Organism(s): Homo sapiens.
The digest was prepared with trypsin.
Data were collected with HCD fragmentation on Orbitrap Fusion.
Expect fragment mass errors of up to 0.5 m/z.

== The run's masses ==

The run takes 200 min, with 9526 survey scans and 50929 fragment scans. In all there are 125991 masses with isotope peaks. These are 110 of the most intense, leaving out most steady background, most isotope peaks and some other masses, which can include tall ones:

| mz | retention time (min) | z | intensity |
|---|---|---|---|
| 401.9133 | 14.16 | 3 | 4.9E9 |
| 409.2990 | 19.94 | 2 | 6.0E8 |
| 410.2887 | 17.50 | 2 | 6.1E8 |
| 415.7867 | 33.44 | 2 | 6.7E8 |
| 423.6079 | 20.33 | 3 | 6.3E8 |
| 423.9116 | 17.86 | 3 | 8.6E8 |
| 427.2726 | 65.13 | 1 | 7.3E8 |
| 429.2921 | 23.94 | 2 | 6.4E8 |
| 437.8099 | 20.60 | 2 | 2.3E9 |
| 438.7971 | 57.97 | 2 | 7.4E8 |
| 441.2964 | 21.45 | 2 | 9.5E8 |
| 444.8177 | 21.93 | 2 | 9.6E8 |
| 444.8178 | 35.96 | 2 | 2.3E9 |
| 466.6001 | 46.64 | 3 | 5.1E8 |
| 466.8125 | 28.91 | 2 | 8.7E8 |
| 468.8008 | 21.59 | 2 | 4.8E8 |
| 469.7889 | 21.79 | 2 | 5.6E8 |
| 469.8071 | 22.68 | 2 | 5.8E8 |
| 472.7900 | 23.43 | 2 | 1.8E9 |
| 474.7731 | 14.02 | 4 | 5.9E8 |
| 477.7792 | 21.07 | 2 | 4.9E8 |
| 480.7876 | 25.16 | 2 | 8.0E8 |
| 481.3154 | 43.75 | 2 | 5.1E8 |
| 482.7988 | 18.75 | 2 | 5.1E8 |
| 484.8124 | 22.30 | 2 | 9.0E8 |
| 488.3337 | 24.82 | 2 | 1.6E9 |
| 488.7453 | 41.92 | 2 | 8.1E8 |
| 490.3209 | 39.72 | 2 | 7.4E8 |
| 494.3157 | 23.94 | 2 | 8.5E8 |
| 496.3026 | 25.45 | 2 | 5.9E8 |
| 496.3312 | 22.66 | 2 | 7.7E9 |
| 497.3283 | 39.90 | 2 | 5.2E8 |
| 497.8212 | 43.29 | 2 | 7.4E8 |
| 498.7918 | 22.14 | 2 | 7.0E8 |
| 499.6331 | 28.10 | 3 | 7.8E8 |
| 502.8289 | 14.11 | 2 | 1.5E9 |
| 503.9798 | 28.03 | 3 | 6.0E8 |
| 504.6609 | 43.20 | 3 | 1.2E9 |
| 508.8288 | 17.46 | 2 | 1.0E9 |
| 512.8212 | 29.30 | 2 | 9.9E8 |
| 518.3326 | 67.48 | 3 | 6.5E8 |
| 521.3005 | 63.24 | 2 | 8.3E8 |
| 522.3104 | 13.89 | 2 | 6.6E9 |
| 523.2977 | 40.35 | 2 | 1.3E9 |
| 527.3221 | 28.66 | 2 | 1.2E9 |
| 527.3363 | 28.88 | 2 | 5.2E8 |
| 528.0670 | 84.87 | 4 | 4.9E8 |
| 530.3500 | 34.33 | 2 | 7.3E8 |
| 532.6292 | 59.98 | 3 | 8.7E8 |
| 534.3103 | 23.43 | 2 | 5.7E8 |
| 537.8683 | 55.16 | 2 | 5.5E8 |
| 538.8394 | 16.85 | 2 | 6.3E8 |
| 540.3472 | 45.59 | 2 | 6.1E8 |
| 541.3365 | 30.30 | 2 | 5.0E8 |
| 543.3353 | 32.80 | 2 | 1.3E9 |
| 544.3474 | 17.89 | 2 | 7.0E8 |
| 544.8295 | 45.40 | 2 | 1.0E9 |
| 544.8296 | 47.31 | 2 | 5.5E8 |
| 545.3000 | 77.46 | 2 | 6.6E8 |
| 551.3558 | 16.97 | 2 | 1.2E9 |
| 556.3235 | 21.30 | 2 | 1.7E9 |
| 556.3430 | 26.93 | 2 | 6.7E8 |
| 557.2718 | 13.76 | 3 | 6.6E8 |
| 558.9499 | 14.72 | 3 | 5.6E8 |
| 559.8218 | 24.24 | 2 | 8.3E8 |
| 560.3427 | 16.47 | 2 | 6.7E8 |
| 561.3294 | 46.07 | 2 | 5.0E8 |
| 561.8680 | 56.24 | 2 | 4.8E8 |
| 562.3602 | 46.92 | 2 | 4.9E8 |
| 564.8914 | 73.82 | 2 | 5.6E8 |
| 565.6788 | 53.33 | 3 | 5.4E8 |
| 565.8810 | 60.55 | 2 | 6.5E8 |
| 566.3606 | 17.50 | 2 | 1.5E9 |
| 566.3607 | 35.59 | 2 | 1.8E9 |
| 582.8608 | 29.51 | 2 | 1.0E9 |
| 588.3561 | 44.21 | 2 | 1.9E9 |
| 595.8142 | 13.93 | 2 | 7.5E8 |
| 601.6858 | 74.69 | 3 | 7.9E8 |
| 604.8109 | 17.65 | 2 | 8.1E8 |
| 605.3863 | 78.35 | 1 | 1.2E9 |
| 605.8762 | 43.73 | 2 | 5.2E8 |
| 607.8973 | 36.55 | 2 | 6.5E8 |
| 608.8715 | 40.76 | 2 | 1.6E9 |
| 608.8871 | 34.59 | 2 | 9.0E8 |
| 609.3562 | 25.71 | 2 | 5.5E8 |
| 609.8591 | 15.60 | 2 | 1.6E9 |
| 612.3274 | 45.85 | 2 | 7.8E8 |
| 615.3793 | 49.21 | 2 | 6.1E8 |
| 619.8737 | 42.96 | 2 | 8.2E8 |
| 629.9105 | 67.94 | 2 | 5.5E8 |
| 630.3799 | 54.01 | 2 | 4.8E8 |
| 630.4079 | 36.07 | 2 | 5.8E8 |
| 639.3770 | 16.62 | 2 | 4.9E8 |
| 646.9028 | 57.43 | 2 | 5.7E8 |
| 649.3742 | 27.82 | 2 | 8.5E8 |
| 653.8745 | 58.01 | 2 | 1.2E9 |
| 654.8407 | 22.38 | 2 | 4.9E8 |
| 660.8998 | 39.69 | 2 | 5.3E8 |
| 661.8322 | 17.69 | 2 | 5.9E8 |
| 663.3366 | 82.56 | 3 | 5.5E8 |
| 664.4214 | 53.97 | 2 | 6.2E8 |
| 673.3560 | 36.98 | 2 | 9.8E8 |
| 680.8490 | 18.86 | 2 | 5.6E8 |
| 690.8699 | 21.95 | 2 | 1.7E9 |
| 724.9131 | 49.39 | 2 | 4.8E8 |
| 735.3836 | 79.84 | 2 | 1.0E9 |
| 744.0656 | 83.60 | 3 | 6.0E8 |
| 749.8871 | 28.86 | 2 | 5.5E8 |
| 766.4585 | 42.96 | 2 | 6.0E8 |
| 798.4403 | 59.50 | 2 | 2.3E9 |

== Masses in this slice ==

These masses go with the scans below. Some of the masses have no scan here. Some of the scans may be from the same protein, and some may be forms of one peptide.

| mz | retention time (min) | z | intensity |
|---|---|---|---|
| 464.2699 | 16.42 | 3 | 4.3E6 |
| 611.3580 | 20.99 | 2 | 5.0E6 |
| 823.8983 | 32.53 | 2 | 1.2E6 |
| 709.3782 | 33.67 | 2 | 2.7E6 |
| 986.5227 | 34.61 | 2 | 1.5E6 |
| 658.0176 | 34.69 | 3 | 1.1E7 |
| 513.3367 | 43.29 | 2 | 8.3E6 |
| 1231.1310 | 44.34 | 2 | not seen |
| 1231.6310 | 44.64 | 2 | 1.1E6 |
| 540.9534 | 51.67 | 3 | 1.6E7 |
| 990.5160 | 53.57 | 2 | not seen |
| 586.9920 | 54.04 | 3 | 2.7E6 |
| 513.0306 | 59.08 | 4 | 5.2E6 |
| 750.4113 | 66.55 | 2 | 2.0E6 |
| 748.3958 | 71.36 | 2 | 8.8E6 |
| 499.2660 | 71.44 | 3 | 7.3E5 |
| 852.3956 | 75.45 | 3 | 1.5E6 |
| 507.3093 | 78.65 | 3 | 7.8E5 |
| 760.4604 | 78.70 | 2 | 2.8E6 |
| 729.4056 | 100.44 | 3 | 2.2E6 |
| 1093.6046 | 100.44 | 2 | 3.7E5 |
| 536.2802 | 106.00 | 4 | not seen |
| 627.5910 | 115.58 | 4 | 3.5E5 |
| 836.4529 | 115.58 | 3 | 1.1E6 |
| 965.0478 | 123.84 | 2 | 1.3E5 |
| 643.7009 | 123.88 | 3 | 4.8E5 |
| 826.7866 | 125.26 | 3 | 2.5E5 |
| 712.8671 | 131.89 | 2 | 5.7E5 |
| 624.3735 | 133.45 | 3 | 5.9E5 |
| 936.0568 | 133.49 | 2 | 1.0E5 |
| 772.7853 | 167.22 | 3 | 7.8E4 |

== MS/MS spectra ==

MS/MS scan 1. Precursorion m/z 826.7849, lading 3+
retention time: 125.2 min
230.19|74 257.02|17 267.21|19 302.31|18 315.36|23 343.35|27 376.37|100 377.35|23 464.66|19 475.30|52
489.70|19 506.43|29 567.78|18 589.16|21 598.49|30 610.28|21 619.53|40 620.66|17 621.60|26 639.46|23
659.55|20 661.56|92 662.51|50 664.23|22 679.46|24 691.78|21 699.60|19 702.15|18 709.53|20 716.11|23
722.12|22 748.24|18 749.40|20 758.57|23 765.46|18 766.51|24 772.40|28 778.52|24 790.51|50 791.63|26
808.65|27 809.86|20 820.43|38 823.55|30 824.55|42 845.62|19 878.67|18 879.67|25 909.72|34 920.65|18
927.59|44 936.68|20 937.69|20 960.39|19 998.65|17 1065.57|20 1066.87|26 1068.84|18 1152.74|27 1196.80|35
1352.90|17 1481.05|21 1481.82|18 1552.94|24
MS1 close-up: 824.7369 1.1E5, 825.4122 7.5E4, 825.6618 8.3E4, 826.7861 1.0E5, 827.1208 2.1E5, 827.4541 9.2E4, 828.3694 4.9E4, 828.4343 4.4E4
Peptide call: [+229.1629]-LYLFGLESAEQAHEWVK[+229.1629], probability 0.99
Annotated peaks: a1 (315.36) | b1 (343.35) | y1 (376.37) | y1 iso1 (377.35) | y2 (475.30) | b2 (506.43) | b3 (619.53) | b3 iso1 (620.66) | y3 (661.56) | y3 iso1 (662.51) | y9(2+) (664.23) | b4 (766.51) | y4 (790.51) | y4 iso1 (791.63) | b5 (823.55) | b14(2+) (909.72) | y5 (927.59) | b6 (936.68) | y6 (998.65) | b7 (1065.57) | y16(2+) (1068.84) | b8 (1152.74) | b10 (1352.90)

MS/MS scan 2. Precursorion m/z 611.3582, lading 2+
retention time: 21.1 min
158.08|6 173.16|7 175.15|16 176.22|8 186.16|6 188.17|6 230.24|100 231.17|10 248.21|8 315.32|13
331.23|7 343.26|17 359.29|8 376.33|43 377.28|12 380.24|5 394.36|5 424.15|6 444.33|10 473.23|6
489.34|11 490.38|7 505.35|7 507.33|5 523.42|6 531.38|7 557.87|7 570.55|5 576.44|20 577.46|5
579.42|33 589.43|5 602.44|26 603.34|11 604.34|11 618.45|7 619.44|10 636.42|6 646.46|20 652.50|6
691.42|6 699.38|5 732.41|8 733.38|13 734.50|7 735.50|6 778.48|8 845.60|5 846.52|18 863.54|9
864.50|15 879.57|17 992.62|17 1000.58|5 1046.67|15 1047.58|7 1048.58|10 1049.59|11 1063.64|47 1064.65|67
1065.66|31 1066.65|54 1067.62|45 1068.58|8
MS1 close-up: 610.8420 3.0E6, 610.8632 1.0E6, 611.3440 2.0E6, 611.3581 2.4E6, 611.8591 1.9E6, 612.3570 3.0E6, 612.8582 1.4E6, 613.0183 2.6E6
Peptide call: [+229.1629]-LTSDAEK[+229.1629], probability 0.99
Annotated peaks: a1 (315.32) | b1 (343.26) | y1-17 (359.29) | y1 (376.33) | y1 iso1 (377.28) | b2 (444.33) | y2 (505.35) | b3 (531.38) | y3 (576.44) | y3 iso1 (577.46) | parent-18(2+) (602.44) | a4 (618.45) | b4 (646.46) | y4 (691.42) | b5-18 (699.38) | y5 (778.48) | b6 (846.52) | y6 (879.57)

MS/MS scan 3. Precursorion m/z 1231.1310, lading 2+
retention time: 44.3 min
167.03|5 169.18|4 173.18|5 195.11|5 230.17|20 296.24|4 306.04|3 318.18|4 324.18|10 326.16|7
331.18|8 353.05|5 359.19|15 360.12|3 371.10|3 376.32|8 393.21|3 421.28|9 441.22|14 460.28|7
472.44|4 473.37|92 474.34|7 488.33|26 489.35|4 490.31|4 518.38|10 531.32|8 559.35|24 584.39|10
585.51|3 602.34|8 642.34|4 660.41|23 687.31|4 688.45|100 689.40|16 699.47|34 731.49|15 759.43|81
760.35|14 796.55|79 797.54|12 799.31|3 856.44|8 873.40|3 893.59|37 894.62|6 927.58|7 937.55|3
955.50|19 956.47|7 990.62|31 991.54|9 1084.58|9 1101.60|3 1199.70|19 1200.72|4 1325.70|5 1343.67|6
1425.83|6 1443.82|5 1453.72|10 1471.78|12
Peptide call: [+229.1629]-EEAEAPVEDGSQPPPPEPK[+229.1629], probability 0.99
Annotated peaks: a1 (331.18) | b1 (359.19) | b1 iso1 (360.12) | y1 (376.32) | a2 (460.28) | y2 (473.37) | y2 iso1 (474.34) | b2 (488.33) | b2 iso1 (489.35) | a3 (531.32) | b3 (559.35) | y3-18 (584.39) | y3-18 iso1 (585.51) | y3 (602.34) | a4 (660.41) | b4 (688.45) | b4 iso1 (689.40) | y4 (699.47) | a5 (731.49) | b5 (759.43) | b5 iso1 (760.35) | y5 (796.55) | y5 iso1 (797.54) | b6 (856.44) | y6 (893.59) | y6 iso1 (894.62) | a7 (927.58) | b7-18 (937.55) | b7 (955.50) | b7 iso1 (956.47) | y7 (990.62) | y7 iso1 (991.54) | b8 (1084.58) | y8-17 (1101.60) | b9 (1199.70) | b9 iso1 (1200.72) | b11-18 (1325.70) | b11 (1343.67) | a12 (1443.82) | b12-18 (1453.72) | b12 (1471.78)

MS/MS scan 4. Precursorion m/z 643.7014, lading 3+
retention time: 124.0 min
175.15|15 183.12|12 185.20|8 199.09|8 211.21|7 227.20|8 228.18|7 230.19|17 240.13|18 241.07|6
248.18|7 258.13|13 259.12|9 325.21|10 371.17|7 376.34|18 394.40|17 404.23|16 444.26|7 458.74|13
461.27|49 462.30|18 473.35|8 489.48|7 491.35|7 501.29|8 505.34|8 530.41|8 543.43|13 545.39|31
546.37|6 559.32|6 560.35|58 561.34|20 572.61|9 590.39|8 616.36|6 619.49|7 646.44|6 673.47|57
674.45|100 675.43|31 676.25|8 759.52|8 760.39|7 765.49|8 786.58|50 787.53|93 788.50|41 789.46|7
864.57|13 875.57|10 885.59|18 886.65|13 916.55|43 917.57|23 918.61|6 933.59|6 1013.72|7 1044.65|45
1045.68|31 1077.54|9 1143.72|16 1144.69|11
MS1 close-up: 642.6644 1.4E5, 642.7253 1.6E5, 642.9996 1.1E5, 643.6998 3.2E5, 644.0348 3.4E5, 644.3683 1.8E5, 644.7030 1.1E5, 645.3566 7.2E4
Peptide call: [+229.1629]-SLDEIEQVILVGGATR, probability 0.99
Annotated peaks: y1 (175.15) | y2-18 (258.13) | y4 (404.23) | y5-17 (444.26) | y5 (461.27) | y5 iso1 (462.30) | y6-17 (543.43) | b3 (545.39) | b3 iso1 (546.37) | y6 (560.35) | y6 iso1 (561.34) | b8(2+) (572.61) | y12-18(2+) (619.49) | a4 (646.44) | y7 (673.47) | b4 (674.45) | b4 iso1 (675.43) | a5 (759.52) | y8 (786.58) | b5 (787.53) | b5 iso1 (788.50) | y9 (885.59) | y9 iso1 (886.65) | b6 (916.55) | b6 iso1 (917.57) | y10 (1013.72) | b7 (1044.65) | b7 iso1 (1045.68) | b8 (1143.72) | b8 iso1 (1144.69)

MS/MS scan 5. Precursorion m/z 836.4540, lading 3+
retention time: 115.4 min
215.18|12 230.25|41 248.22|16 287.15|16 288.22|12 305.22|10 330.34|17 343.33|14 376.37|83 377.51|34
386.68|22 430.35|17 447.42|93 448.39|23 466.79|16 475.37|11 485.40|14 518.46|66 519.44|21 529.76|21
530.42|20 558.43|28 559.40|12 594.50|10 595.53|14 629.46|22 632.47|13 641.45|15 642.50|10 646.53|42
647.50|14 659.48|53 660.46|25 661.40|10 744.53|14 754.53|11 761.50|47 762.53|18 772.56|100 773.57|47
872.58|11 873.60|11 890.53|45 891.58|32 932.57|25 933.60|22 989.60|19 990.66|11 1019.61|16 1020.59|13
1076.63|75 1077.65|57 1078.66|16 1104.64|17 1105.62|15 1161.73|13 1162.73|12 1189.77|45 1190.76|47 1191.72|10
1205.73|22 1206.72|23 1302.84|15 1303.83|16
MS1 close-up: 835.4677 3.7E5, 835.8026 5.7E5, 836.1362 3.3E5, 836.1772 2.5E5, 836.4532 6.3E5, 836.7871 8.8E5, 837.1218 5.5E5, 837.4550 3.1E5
Peptide call: [+229.1629]-SIQTIC[+57.0215]SGLLTDVEDQAAK[+229.1629], probability 0.99
Annotated peaks: y1 (376.37) | b2 (430.35) | y2 (447.42) | y2 iso1 (448.39) | y3 (518.46) | y3 iso1 (519.44) | a3 (530.42) | b3 (558.43) | b3 iso1 (559.40) | y9-18(2+) (594.50) | b9(2+) (595.53) | y4-17 (629.46) | b4-18 (641.45) | y4 (646.53) | y4 iso1 (647.50) | b4 (659.48) | b4 iso1 (660.46) | y5-17 or a5 (744.53) | b5-18 (754.53) | y5 (761.50) | y5 iso1 (762.53) | b5 (772.56) | b5 iso1 (773.57) | y6-18 (872.58) | y6 (890.53) | y6 iso1 (891.58) | b6 (932.57) | y7 (989.60) | y7 iso1 (990.66) | b7 (1019.61) | b7 iso1 (1020.59) | b8 (1076.63) | b8 iso1 (1077.65) | y8 (1104.64) | y8 iso1 (1105.62) | b9 (1189.77) | y9 (1205.73) | b10 (1302.84)

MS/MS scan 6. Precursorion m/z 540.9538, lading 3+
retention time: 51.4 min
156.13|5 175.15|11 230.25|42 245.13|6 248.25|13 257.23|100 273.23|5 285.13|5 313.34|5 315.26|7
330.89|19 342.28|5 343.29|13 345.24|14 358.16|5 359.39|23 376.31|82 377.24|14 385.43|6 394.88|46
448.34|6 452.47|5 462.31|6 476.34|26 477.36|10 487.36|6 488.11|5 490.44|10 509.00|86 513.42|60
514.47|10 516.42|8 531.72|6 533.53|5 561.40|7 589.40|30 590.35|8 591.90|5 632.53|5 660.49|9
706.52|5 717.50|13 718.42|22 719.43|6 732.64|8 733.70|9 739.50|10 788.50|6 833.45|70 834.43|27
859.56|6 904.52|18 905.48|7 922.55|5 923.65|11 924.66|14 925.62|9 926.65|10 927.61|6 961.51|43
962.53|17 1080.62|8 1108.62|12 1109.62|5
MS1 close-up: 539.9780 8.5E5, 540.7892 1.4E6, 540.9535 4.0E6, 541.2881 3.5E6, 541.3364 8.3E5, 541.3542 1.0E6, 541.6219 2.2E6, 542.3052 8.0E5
Peptide call: [+229.1629]-DMIEDAGFHK[+229.1629], probability 0.99
Annotated peaks: y2(2+) (257.23) | y3(2+) (330.89) | b1 (345.24) | y4(2+) or y1-17 (359.39) | y1 (376.31) | y1 iso1 (377.24) | y5(2+) (394.88) | a2 (448.34) | y6(2+) (452.47) | b2 (476.34) | b2 iso1 (477.36) | y2 (513.42) | y2 iso1 (514.47) | a3 (561.40) | b3 (589.40) | b3 iso1 (590.35) | y3 (660.49) | y4 (717.50) | b4 (718.42) | b4 iso1 (719.43) | y5 (788.50) | b5 (833.45) | b5 iso1 (834.43) | b6 (904.52) | b6 iso1 (905.48) | b7 (961.51) | b7 iso1 (962.53) | b8 (1108.62) | b8 iso1 (1109.62)

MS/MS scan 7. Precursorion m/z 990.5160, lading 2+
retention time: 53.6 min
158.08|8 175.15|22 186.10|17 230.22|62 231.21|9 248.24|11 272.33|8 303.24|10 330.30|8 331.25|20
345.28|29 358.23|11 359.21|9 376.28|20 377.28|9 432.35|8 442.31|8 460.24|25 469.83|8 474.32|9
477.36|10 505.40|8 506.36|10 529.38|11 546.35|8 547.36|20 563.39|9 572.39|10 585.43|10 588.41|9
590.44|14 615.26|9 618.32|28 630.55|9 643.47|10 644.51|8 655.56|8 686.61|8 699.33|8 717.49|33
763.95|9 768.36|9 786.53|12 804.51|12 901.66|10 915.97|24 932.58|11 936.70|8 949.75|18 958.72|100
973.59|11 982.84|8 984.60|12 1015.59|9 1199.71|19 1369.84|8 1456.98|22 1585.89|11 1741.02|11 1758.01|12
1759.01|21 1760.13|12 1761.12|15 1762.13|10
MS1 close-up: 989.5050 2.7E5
Peptide call: [+229.1629]-TESAVSQM[+15.9949]QSVIELGR, probability 0.99
Annotated peaks: y1-17 (158.08) | y1 (175.15) | a1 (303.24) | b1 (331.25) | y3 (345.28) | a2 (432.35) | b2-18 (442.31) | b2 (460.24) | y4 (474.32) | b3-18 (529.38) | b3 (547.36) | a4 (590.44) | b4 (618.32) | y6 (686.61) | b5 (717.49) | b6-18 (786.53) | b6 (804.51) | y8 (901.66) | b7 (932.58)

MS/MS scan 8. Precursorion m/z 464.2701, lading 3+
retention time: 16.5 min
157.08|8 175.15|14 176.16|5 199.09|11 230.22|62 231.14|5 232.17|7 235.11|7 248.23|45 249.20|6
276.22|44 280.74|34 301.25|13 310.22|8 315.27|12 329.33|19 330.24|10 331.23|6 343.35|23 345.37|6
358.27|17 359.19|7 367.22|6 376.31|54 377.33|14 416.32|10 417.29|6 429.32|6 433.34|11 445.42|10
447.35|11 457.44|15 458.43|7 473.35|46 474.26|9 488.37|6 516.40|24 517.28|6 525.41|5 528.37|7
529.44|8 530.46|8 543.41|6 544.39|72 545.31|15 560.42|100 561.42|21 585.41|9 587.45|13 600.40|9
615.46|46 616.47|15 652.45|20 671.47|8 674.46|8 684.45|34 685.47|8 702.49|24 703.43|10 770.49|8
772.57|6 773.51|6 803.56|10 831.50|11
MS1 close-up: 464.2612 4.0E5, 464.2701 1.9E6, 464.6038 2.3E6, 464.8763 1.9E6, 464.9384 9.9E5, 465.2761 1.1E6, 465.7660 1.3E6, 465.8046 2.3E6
Peptide call: [+229.1629]-VSGAASEPSK[+229.1629], probability 0.99
Annotated peaks: y2(2+) (232.17) | y3(2+) (280.74) | a1 (301.25) | b1 (329.33) | y4(2+) (345.37) | y1-18 (358.27) | y1 (376.31) | y1 iso1 (377.33) | b2 or b7(2+) (416.32) | a3 or y2-18 (445.42) | b3 (473.35) | b3 iso1 (474.26) | y8(2+) (488.37) | a4 (516.40) | y3-17 (543.41) | b4 (544.39) | b4 iso1 (545.31) | y3 (560.42) | y3 iso1 (561.42) | b5 (615.46) | b5 iso1 (616.47) | y4-18 (671.47) | b6-18 (684.45) | b6-18 iso1 (685.47) | b6 (702.49) | b6 iso1 (703.43) | b7 (831.50)

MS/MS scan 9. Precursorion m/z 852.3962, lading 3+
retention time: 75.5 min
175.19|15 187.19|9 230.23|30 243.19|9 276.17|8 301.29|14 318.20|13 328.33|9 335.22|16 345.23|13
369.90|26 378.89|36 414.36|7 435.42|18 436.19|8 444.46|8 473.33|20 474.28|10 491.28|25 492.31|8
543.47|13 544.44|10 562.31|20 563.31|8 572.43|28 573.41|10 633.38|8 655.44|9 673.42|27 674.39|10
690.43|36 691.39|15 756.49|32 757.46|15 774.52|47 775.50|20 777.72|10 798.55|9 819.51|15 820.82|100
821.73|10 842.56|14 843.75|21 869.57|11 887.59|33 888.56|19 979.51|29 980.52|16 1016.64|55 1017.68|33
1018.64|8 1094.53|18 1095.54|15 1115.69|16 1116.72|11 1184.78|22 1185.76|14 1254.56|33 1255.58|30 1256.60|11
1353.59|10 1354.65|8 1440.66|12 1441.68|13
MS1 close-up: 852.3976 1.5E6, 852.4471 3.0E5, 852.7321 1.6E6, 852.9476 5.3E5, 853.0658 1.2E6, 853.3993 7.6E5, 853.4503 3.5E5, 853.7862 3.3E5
Peptide call: [+229.1629]-DQVTTLEVSVC[+57.0215]DC[+57.0215]EGAAGVC[+57.0215]R, probability 0.99
Annotated peaks: y1 (175.19) | y2-17 (318.20) | y2 (335.22) | b1 (345.23) | b6(2+) (444.46) | b2 (473.33) | y4 (491.28) | y4 iso1 (492.31) | y5 (562.31) | y5 iso1 (563.31) | b3 (572.43) | b3 iso1 (573.41) | y6 (633.38) | b4-18 (655.44) | b4 (673.42) | b4 iso1 (674.39) | y7 (690.43) | y7 iso1 (691.39) | b5-18 (756.49) | b5 (774.52) | b5 iso1 (775.50) | y8 (819.51) | b6 (887.59) | b6 iso1 (888.56) | y9 (979.51) | y9 iso1 (980.52) | b7 (1016.64) | b7 iso1 (1017.68) | y10 (1094.53) | y10 iso1 (1095.54) | b8 (1115.69) | b8 iso1 (1116.72) | b9-18 (1184.78) | y11 (1254.56) | y11 iso1 (1255.58) | y12 (1353.59) | y12 iso1 (1354.65) | y13 (1440.66) | y13 iso1 (1441.68)

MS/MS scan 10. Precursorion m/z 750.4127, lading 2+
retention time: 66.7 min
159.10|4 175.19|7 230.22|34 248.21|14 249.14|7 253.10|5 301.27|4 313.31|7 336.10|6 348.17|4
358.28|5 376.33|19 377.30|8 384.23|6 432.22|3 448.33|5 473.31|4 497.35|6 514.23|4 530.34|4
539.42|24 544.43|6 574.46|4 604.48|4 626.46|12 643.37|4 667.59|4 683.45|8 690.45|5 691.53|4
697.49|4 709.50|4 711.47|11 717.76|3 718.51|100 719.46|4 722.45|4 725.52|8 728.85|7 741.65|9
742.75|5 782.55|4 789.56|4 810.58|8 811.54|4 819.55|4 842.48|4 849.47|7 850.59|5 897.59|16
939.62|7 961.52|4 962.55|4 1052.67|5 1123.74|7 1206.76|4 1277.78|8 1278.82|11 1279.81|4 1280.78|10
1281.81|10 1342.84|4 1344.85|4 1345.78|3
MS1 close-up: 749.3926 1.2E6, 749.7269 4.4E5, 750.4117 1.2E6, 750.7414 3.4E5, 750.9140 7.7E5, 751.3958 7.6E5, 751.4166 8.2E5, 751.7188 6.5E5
Peptide call: [+229.1629]-M[+15.9949]ALEVGDYK[+229.1629], probability 0.99
Annotated peaks: y1-18 (358.28) | y1 (376.33) | b1 (377.30) | b2 (448.33) | y2 (539.42) | b4 (690.45) | y4 (711.47) | parent-18(2+) (741.65) | b5 (789.56) | y5 (810.58) | y5 iso1 (811.54) | y6 (939.62) | b7 (961.52) | y7 (1052.67) | y8 (1123.74)

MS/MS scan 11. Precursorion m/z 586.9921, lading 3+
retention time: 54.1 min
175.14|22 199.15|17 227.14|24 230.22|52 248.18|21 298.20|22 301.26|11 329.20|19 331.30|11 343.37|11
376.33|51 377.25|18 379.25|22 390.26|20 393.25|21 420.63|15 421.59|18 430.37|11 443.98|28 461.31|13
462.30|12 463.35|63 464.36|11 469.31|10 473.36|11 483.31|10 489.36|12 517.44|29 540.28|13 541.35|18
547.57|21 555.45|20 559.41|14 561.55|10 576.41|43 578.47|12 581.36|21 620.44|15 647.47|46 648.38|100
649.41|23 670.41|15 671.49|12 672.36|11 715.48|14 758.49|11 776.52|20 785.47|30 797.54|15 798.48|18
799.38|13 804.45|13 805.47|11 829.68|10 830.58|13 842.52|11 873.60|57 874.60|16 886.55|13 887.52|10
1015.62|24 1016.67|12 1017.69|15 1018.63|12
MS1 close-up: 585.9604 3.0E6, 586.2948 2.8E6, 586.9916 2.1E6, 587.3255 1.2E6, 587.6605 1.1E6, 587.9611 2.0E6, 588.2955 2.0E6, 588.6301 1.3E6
Peptide call: [+229.1629]-TWMHTPEALSK[+229.1629], probability 0.99
Annotated peaks: b1 (331.30) | y1 (376.33) | y1 iso1 (377.25) | b4(2+) (393.25) | b5(2+) (443.98) | y2 (463.35) | y2 iso1 (464.36) | b6-18(2+) (483.31) | a2 (489.36) | y3-17 (559.41) | y3 (576.41) | parent-18(3+) (581.36) | a3 (620.44) | y4 (647.47) | b3 (648.38) | b3 iso1 (649.41) | y5 (776.52) | b4 (785.47) | y6 (873.60) | y6 iso1 (874.60) | b5 (886.55)

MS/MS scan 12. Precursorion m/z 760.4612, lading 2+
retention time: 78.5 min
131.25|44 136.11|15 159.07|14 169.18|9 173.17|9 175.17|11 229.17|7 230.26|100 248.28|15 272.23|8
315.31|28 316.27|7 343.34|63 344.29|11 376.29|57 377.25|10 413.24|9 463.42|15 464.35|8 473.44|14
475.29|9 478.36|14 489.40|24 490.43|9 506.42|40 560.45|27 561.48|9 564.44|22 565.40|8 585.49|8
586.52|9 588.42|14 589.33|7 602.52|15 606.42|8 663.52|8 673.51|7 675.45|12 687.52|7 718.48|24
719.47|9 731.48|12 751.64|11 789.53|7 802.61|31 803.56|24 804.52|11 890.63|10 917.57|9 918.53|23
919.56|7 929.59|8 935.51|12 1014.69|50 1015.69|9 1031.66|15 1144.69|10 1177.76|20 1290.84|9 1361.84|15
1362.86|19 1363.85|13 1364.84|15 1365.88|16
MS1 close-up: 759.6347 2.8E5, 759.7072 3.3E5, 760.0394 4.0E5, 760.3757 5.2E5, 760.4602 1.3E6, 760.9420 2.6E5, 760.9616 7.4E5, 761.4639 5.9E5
Peptide call: [+229.1629]-LYPDAEIIK[+229.1629], probability 0.99
Annotated peaks: imm. Y (136.11) | a1 (315.31) | b1 (343.34) | y1 (376.29) | y1 iso1 (377.25) | a2 (478.36) | y2 (489.40) | y2 iso1 (490.43) | b2 (506.42) | y3-17 or b3-18 (585.49) | y3 (602.52) | b4 (718.48) | b4 iso1 (719.47) | y4 (731.48) | parent-18(2+) (751.64) | b5 (789.53) | y5 (802.61) | y6 (917.57) | b6 (918.53) | b6 iso1 (919.56) | y7 (1014.69) | y7 iso1 (1015.69) | b7 (1031.66) | b8 (1144.69) | y8 (1177.76)

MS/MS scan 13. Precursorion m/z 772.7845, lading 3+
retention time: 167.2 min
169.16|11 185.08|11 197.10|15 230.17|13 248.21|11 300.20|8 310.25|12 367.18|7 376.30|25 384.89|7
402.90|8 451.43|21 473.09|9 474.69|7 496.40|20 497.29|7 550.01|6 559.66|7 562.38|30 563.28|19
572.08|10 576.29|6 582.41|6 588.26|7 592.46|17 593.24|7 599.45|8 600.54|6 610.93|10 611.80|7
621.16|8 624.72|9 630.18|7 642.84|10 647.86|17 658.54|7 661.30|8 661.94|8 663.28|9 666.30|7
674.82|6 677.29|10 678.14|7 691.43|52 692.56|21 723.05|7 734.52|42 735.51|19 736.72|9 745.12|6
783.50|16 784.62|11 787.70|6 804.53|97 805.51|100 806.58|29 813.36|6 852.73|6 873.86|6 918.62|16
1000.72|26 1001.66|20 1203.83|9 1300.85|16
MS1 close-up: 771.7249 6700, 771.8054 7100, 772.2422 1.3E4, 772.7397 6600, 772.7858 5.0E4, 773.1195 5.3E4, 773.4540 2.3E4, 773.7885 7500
Peptide call: [+229.1629]-SFQVIPVLGEVIAGDWK[+229.1629], probability 0.99
Annotated peaks: y1 (376.30) | y2 (562.38) | b3 (592.46) | y3 (677.29) | b4 (691.43) | b4 iso1 (692.56) | y4 (734.52) | y4 iso1 (735.51) | b5 (804.53) | y5 (805.51) | y5 iso1 (806.58) | y6 (918.62) | b7 or y16(2+) (1000.72) | y9 (1203.83)

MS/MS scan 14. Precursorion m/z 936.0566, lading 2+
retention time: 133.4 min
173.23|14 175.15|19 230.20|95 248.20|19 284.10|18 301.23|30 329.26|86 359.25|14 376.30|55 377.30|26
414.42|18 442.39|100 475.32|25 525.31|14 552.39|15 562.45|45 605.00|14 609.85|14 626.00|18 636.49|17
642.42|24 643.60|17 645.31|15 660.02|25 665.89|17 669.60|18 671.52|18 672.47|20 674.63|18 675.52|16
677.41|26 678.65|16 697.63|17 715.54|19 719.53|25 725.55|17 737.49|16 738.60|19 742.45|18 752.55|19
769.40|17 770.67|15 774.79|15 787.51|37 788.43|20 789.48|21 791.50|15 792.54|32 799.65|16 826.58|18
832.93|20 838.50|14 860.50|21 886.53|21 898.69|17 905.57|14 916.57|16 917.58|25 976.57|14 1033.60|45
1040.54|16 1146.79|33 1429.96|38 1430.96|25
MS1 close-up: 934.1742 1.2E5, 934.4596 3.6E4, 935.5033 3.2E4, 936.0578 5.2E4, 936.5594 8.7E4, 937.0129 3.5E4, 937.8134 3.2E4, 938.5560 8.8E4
Peptide call: [+229.1629]-VLPWLGAIDDSVK[+229.1629], probability 0.99
Annotated peaks: a1 (301.23) | b1 (329.26) | y1-17 (359.25) | y1 (376.30) | a2 (414.42) | b2 (442.39) | y2 (475.32) | y3 (562.45) | y4 (677.41) | y11(2+) (715.54) | b4 (725.55) | y5 (792.54) | b5 (838.50) | y6 (905.57) | y7 (976.57) | y8 (1033.60) | y9 (1146.79) | y11 (1429.96) | y11 iso1 (1430.96)

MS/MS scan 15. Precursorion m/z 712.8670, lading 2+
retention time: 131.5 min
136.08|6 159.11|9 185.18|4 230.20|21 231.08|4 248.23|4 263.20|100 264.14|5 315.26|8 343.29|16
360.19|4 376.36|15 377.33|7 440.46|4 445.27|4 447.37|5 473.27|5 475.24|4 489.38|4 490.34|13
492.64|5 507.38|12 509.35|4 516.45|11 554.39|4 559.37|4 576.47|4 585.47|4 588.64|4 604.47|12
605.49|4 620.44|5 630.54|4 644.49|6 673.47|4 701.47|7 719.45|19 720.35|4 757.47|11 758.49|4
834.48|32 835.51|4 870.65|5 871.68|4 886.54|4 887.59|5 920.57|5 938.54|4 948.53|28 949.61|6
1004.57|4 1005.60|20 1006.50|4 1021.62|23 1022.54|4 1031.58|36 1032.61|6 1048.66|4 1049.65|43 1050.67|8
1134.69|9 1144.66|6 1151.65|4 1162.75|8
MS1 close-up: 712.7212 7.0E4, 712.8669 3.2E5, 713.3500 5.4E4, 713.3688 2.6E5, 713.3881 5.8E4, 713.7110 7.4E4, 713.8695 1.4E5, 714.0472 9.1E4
Peptide call: [+229.1629]-LFNDDNTIPF, probability 0.99
Annotated peaks: y2 (263.20) | a1 (315.26) | b1 (343.29) | y3 (376.36) | b2 (490.34) | a3 (576.47) | b3 (604.47) | b3 iso1 (605.49) | b4-18 (701.47) | b4 (719.45) | b4 iso1 (720.35) | b5 (834.48) | b5 iso1 (835.51) | a6 (920.57) | b6 (948.53) | b6 iso1 (949.61) | a7 (1021.62) | b7-18 (1031.58) | b7 (1049.65) | b7 iso1 (1050.67) | a8 (1134.69) | b8-18 (1144.66) | b8 (1162.75)

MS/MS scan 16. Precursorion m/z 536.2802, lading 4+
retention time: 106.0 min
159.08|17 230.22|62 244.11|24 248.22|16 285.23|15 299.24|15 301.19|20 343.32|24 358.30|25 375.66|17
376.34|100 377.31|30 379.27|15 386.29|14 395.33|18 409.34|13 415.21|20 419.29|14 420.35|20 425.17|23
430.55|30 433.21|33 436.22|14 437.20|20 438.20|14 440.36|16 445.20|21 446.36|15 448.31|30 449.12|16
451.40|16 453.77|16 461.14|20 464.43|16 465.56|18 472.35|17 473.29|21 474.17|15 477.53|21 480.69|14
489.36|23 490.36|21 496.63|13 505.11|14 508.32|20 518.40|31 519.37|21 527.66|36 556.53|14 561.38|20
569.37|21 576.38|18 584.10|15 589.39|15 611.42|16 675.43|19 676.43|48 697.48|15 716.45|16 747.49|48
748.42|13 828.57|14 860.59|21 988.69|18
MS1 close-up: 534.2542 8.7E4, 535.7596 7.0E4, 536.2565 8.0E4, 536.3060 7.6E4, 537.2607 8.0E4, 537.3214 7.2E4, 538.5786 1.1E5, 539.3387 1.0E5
Peptide call: not identified

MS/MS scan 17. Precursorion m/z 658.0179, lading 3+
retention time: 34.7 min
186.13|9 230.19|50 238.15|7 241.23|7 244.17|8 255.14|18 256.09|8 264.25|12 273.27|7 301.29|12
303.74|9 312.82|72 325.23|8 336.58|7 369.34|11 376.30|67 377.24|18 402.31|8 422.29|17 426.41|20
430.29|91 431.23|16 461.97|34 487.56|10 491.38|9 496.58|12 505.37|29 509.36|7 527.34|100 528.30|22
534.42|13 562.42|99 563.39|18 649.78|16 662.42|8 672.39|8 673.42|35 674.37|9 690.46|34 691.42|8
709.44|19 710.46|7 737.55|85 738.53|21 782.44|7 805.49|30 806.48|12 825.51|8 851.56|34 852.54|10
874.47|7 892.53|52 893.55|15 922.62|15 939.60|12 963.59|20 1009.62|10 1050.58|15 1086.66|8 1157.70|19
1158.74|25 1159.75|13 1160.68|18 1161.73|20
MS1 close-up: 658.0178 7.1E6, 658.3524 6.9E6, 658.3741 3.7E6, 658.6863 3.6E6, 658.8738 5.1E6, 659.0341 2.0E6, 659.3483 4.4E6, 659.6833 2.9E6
Peptide call: [+229.1629]-AEPPLNASASDQGEK[+229.1629], probability 0.99
Annotated peaks: a1 (273.27) | b1 (301.29) | b4(2+) (312.82) | y1 (376.30) | y1 iso1 (377.24) | a2 (402.31) | b6(2+) (426.41) | b2 (430.29) | b2 iso1 (431.23) | b7(2+) (461.97) | b8-18(2+) (496.58) | y2 (505.37) | b3-18 (509.36) | b3 (527.34) | b3 iso1 (528.30) | y3 (562.42) | y3 iso1 (563.39) | y4-18 (672.39) | y4-17 (673.42) | y4-17 iso1 (674.37) | y4 (690.46) | y4 iso1 (691.42) | b5 (737.55) | b5 iso1 (738.53) | y5 (805.49) | y5 iso1 (806.48) | b6 (851.56) | b6 iso1 (852.54) | y6-18 (874.47) | y6 (892.53) | y6 iso1 (893.55) | b7 (922.62) | y7 (963.59) | b8 (1009.62) | y8 (1050.58)

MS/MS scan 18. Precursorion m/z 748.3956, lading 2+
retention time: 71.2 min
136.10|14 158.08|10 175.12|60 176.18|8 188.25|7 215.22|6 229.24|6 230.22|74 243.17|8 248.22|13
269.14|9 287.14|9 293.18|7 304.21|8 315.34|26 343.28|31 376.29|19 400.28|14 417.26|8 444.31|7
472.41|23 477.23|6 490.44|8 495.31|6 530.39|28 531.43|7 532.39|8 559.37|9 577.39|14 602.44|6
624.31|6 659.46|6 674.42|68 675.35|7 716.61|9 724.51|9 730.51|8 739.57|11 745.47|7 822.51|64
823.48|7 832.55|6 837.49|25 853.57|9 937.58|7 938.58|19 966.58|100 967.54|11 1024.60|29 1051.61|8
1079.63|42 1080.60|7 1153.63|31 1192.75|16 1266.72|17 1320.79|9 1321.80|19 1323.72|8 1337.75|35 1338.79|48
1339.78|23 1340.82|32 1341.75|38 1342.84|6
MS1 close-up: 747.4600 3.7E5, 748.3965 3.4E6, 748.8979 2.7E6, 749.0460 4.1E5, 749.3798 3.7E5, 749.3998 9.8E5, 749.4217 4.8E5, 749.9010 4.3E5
Peptide call: [+229.1629]-LESDYEILER, probability 0.99
Annotated peaks: imm. Y (136.10) | y1-17 (158.08) | y1 (175.12) | y2-17 (287.14) | y2 (304.21) | a1 (315.34) | b1 (343.28) | y3-17 (400.28) | y3 (417.26) | a2 (444.31) | b2 (472.41) | y4 (530.39) | b3 (559.37) | y9(2+) (577.39) | y5 (659.46) | b4 (674.42) | b4 iso1 (675.35) | parent-18(2+) (739.57) | y6 (822.51) | y6 iso1 (823.48) | b5 (837.49) | y7 (937.58) | a6 (938.58) | b6 (966.58) | b6 iso1 (967.54) | y8 (1024.60) | a7 (1051.61) | b7 (1079.63) | b7 iso1 (1080.60) | y9 (1153.63) | b8 (1192.75) | b9 (1321.80)

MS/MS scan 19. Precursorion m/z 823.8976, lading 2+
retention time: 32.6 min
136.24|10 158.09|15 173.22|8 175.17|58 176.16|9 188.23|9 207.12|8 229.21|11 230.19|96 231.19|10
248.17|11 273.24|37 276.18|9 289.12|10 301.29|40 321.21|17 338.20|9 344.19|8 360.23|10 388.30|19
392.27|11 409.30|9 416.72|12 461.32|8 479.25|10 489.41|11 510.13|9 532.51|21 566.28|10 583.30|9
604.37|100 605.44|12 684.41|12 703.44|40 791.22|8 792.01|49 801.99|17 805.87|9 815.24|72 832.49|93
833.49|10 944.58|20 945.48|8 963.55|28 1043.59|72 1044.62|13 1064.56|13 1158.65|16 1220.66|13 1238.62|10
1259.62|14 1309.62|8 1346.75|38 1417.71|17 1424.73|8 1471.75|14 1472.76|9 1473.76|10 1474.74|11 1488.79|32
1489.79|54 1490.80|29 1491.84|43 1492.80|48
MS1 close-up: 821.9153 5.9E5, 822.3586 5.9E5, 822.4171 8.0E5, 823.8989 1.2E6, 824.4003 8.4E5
Peptide call: [+229.1629]-ASTDVEMTSSAYR, probability 0.99
Annotated peaks: imm. Y (136.24) | y1-17 (158.09) | y1 (175.17) | a1 (273.24) | b1 (301.29) | y2-17 (321.21) | y2 (338.20) | a2 (360.23) | b2 (388.30) | y3-17 (392.27) | y3 (409.30) | a3 (461.32) | y4-17 (479.25) | b3 (489.41) | y5-17 (566.28) | y5 (583.30) | b4 (604.37) | b4 iso1 (605.44) | y6 (684.41) | b5 (703.44) | parent-18(2+) (815.24) | b6 (832.49) | b6 iso1 (833.49) | y8 (944.58) | b7 (963.55) | y9 (1043.59) | y9 iso1 (1044.62) | b8 (1064.56) | y10 (1158.65) | b10-18 (1220.66) | b10 (1238.62) | y11 (1259.62) | b11 (1309.62) | y12 (1346.75) | b12 (1472.76) | b12 iso1 (1473.76)

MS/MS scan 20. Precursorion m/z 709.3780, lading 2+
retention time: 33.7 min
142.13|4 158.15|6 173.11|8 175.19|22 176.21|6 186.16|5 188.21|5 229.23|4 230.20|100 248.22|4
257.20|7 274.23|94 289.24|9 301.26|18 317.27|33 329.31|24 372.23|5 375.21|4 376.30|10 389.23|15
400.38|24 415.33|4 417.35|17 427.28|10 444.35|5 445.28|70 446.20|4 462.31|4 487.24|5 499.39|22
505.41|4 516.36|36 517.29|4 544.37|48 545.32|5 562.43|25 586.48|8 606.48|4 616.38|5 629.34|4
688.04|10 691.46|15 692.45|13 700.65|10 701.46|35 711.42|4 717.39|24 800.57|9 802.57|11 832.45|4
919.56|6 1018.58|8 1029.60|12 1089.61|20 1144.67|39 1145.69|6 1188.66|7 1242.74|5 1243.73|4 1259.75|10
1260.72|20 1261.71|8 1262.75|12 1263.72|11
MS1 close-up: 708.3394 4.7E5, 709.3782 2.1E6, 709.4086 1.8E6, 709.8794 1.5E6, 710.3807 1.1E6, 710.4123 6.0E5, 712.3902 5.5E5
Peptide call: [+229.1629]-VAVSDVNDDVR, probability 0.99
Annotated peaks: y1-17 (158.15) | y1 (175.19) | y2-17 (257.20) | y2 (274.23) | a1 (301.26) | b1 (329.31) | y3 (389.23) | b2 (400.38) | y4-17 (487.24) | b3 (499.39) | b4 (586.48) | parent-18(2+) (700.65) | b5 (701.46) | y6 (717.39) | b6 (800.57) | y7 (832.45) | y8 (919.56) | y9 (1018.58) | b8 (1029.60) | y10 (1089.61) | b9 (1144.67) | b9 iso1 (1145.69) | b10 (1243.73)

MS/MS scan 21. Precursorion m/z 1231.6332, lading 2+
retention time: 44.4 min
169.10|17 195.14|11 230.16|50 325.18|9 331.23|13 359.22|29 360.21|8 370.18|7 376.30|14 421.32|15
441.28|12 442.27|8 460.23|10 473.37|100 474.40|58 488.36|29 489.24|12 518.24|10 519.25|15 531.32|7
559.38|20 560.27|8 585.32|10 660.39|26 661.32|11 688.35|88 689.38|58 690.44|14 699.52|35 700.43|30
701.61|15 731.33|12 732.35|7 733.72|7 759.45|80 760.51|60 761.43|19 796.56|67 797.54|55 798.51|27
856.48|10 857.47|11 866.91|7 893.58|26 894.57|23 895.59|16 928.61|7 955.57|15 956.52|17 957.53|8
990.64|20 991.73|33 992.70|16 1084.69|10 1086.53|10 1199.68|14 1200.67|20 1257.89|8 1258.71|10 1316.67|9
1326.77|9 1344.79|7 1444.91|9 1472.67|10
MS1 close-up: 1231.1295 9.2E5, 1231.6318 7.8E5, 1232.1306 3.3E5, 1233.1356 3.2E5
Peptide call: [+229.1629]-EEAEAPVEDGSQPPPPEPK[+229.1629] via the M+1 peak, probability 0.99
Annotated peaks: a1 (331.23) | b1 (359.22) | b1 iso1 (360.21) | y1 (376.30) | a2 (460.23) | y2 (473.37) | b2 (488.36) | b2 iso1 (489.24) | a3 (531.32) | b3 (559.38) | b3 iso1 (560.27) | y3-17 (585.32) | a4 (660.39) | b4 (688.35) | y4 (699.52) | b5 (759.45) | y5 (796.56) | b6 (856.48) | y6 (893.58) | b7 (955.57) | y7 (990.64) | b8 (1084.69) | b9 (1199.68)

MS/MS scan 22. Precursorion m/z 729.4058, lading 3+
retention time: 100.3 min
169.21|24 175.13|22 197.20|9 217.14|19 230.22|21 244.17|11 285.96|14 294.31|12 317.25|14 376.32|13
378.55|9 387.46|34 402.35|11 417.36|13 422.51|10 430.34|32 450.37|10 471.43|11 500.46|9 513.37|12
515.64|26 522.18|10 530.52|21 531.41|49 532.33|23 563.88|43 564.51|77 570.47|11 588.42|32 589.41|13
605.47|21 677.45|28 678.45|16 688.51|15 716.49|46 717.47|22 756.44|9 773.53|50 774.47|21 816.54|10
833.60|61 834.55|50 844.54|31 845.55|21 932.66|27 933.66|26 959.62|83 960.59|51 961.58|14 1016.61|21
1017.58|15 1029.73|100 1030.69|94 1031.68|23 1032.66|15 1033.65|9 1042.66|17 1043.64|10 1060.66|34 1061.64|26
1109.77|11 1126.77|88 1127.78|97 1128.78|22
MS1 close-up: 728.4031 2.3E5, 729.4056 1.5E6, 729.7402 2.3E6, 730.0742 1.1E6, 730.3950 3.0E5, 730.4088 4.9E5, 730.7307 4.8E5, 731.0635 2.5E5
Peptide call: [+229.1629]-SITGQGADTPPVGVFIIER, probability 0.99
Annotated peaks: y1 (175.13) | b1 (317.25) | b6(2+) (387.46) | a2 (402.35) | y3 (417.36) | b2 (430.34) | b3-18 or y4-17 (513.37) | y9(2+) (515.64) | y4 (530.52) | b3 (531.41) | b3 iso1 (532.33) | y10(2+) (563.88) | b4-18 or b10-18(2+) (570.47) | b4 (588.42) | b4 iso1 (589.41) | y11-18(2+) (605.47) | y5 (677.45) | y5 iso1 (678.45) | a5 (688.51) | b5 (716.49) | b5 iso1 (717.47) | b6 (773.53) | b6 iso1 (774.47) | y7-17 or a7 (816.54) | y7 (833.60) | b7 (844.54) | b7 iso1 (845.55) | y8 (932.66) | b8 (959.62) | b8 iso1 (960.59) | y9 (1029.73) | b9-18 (1042.66) | b9-18 iso1 (1043.64) | b9 (1060.66) | b9 iso1 (1061.64) | y10 (1126.77)

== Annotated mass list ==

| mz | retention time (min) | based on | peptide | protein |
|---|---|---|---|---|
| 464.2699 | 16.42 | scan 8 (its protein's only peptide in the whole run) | [+229.1629]-VSGAASEPSK[+229.1629] | C6orf47 (rests on one peptide) |
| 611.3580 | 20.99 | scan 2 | [+229.1629]-LTSDAEK[+229.1629] | SRBD1 (or a close relative) |
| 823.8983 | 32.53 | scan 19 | [+229.1629]-ASTDVEMTSSAYR | NSD3 |
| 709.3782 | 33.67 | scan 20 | [+229.1629]-VAVSDVNDDVR | PSMD1 |
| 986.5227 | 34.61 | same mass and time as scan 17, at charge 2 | [+229.1629]-AEPPLNASASDQGEK[+229.1629] | HYOU1 |
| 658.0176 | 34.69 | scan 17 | [+229.1629]-AEPPLNASASDQGEK[+229.1629] | HYOU1 |
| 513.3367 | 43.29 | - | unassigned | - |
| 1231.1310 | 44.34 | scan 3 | [+229.1629]-EEAEAPVEDGSQPPPPEPK[+229.1629] | HYOU1 |
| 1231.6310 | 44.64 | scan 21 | [+229.1629]-EEAEAPVEDGSQPPPPEPK[+229.1629] via the M+1 peak | HYOU1 |
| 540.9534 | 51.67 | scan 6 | [+229.1629]-DMIEDAGFHK[+229.1629] | COQ5 |
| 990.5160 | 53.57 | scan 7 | [+229.1629]-TESAVSQM[+15.9949]QSVIELGR | IARS1 |
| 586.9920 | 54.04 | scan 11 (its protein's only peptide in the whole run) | [+229.1629]-TWMHTPEALSK[+229.1629] | GULP1 (rests on one peptide) |
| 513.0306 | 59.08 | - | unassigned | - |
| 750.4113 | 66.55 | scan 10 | [+229.1629]-M[+15.9949]ALEVGDYK[+229.1629] | CDH1 |
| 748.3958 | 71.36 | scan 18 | [+229.1629]-LESDYEILER | IARS1 |
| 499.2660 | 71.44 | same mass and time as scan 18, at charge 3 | [+229.1629]-LESDYEILER | IARS1 |
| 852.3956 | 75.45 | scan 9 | [+229.1629]-DQVTTLEVSVC[+57.0215]DC[+57.0215]EGAAGVC[+57.0215]R | CDH1 |
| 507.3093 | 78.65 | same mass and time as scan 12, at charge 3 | [+229.1629]-LYPDAEIIK[+229.1629] | NSD3 |
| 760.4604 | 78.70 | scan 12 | [+229.1629]-LYPDAEIIK[+229.1629] | NSD3 |
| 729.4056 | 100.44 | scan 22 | [+229.1629]-SITGQGADTPPVGVFIIER | CDH1 |
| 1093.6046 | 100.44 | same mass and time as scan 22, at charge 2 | [+229.1629]-SITGQGADTPPVGVFIIER | CDH1 |
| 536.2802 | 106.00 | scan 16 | unassigned | - |
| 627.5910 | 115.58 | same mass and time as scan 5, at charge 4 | [+229.1629]-SIQTIC[+57.0215]SGLLTDVEDQAAK[+229.1629] | RSBN1L |
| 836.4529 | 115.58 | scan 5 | [+229.1629]-SIQTIC[+57.0215]SGLLTDVEDQAAK[+229.1629] | RSBN1L |
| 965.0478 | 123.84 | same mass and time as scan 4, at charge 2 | [+229.1629]-SLDEIEQVILVGGATR | HYOU1 |
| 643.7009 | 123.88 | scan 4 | [+229.1629]-SLDEIEQVILVGGATR | HYOU1 |
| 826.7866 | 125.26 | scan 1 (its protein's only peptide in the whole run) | [+229.1629]-LYLFGLESAEQAHEWVK[+229.1629] | ARAP1 (rests on one peptide) |
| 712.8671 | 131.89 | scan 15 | [+229.1629]-LFNDDNTIPF | SRBD1 |
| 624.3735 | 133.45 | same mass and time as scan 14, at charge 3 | [+229.1629]-VLPWLGAIDDSVK[+229.1629] | BTAF1 |
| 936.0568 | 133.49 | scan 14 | [+229.1629]-VLPWLGAIDDSVK[+229.1629] | BTAF1 |
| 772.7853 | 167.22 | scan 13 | [+229.1629]-SFQVIPVLGEVIAGDWK[+229.1629] | COQ5 |

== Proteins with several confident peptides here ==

- Scans 2 and 15: 2 peptides of S1 RNA-binding domain-containing protein 1 (SRBD1, Q8N5C6). These scans cover residues 235-244 and 509-515 of its 995 residues. 1 of the peptides could also come from a close relative.
- Scans 3, 4, 17 and 21: 3 peptides of Hypoxia up-regulated protein 1 (HYOU1, Q9Y4L1). These scans cover residues 373-388, 624-642 and 926-940 of its 999 residues.
- Scans 6 and 13: 2 peptides of 2-methoxy-6-polyprenyl-1,4-benzoquinol methylase, mitochondrial (COQ5, Q5HYK3). These scans cover residues 263-279 and 299-308 of its 327 residues.
- Scans 7 and 18: 2 peptides of Isoleucine--tRNA ligase, cytoplasmic (IARS1, P41252). These scans cover residues 269-278 and 818-833 of its 1262 residues.
- Scans 9, 10 and 22: 3 peptides of Cadherin-1 (CDH1, P12830). These scans cover residues 191-209, 656-664 and 676-696 of its 882 residues.
- Scans 12 and 19: 2 peptides of Histone-lysine N-methyltransferase NSD3 (NSD3, Q9BZ95). These scans cover residues 636-648 and 1143-1151 of its 1437 residues.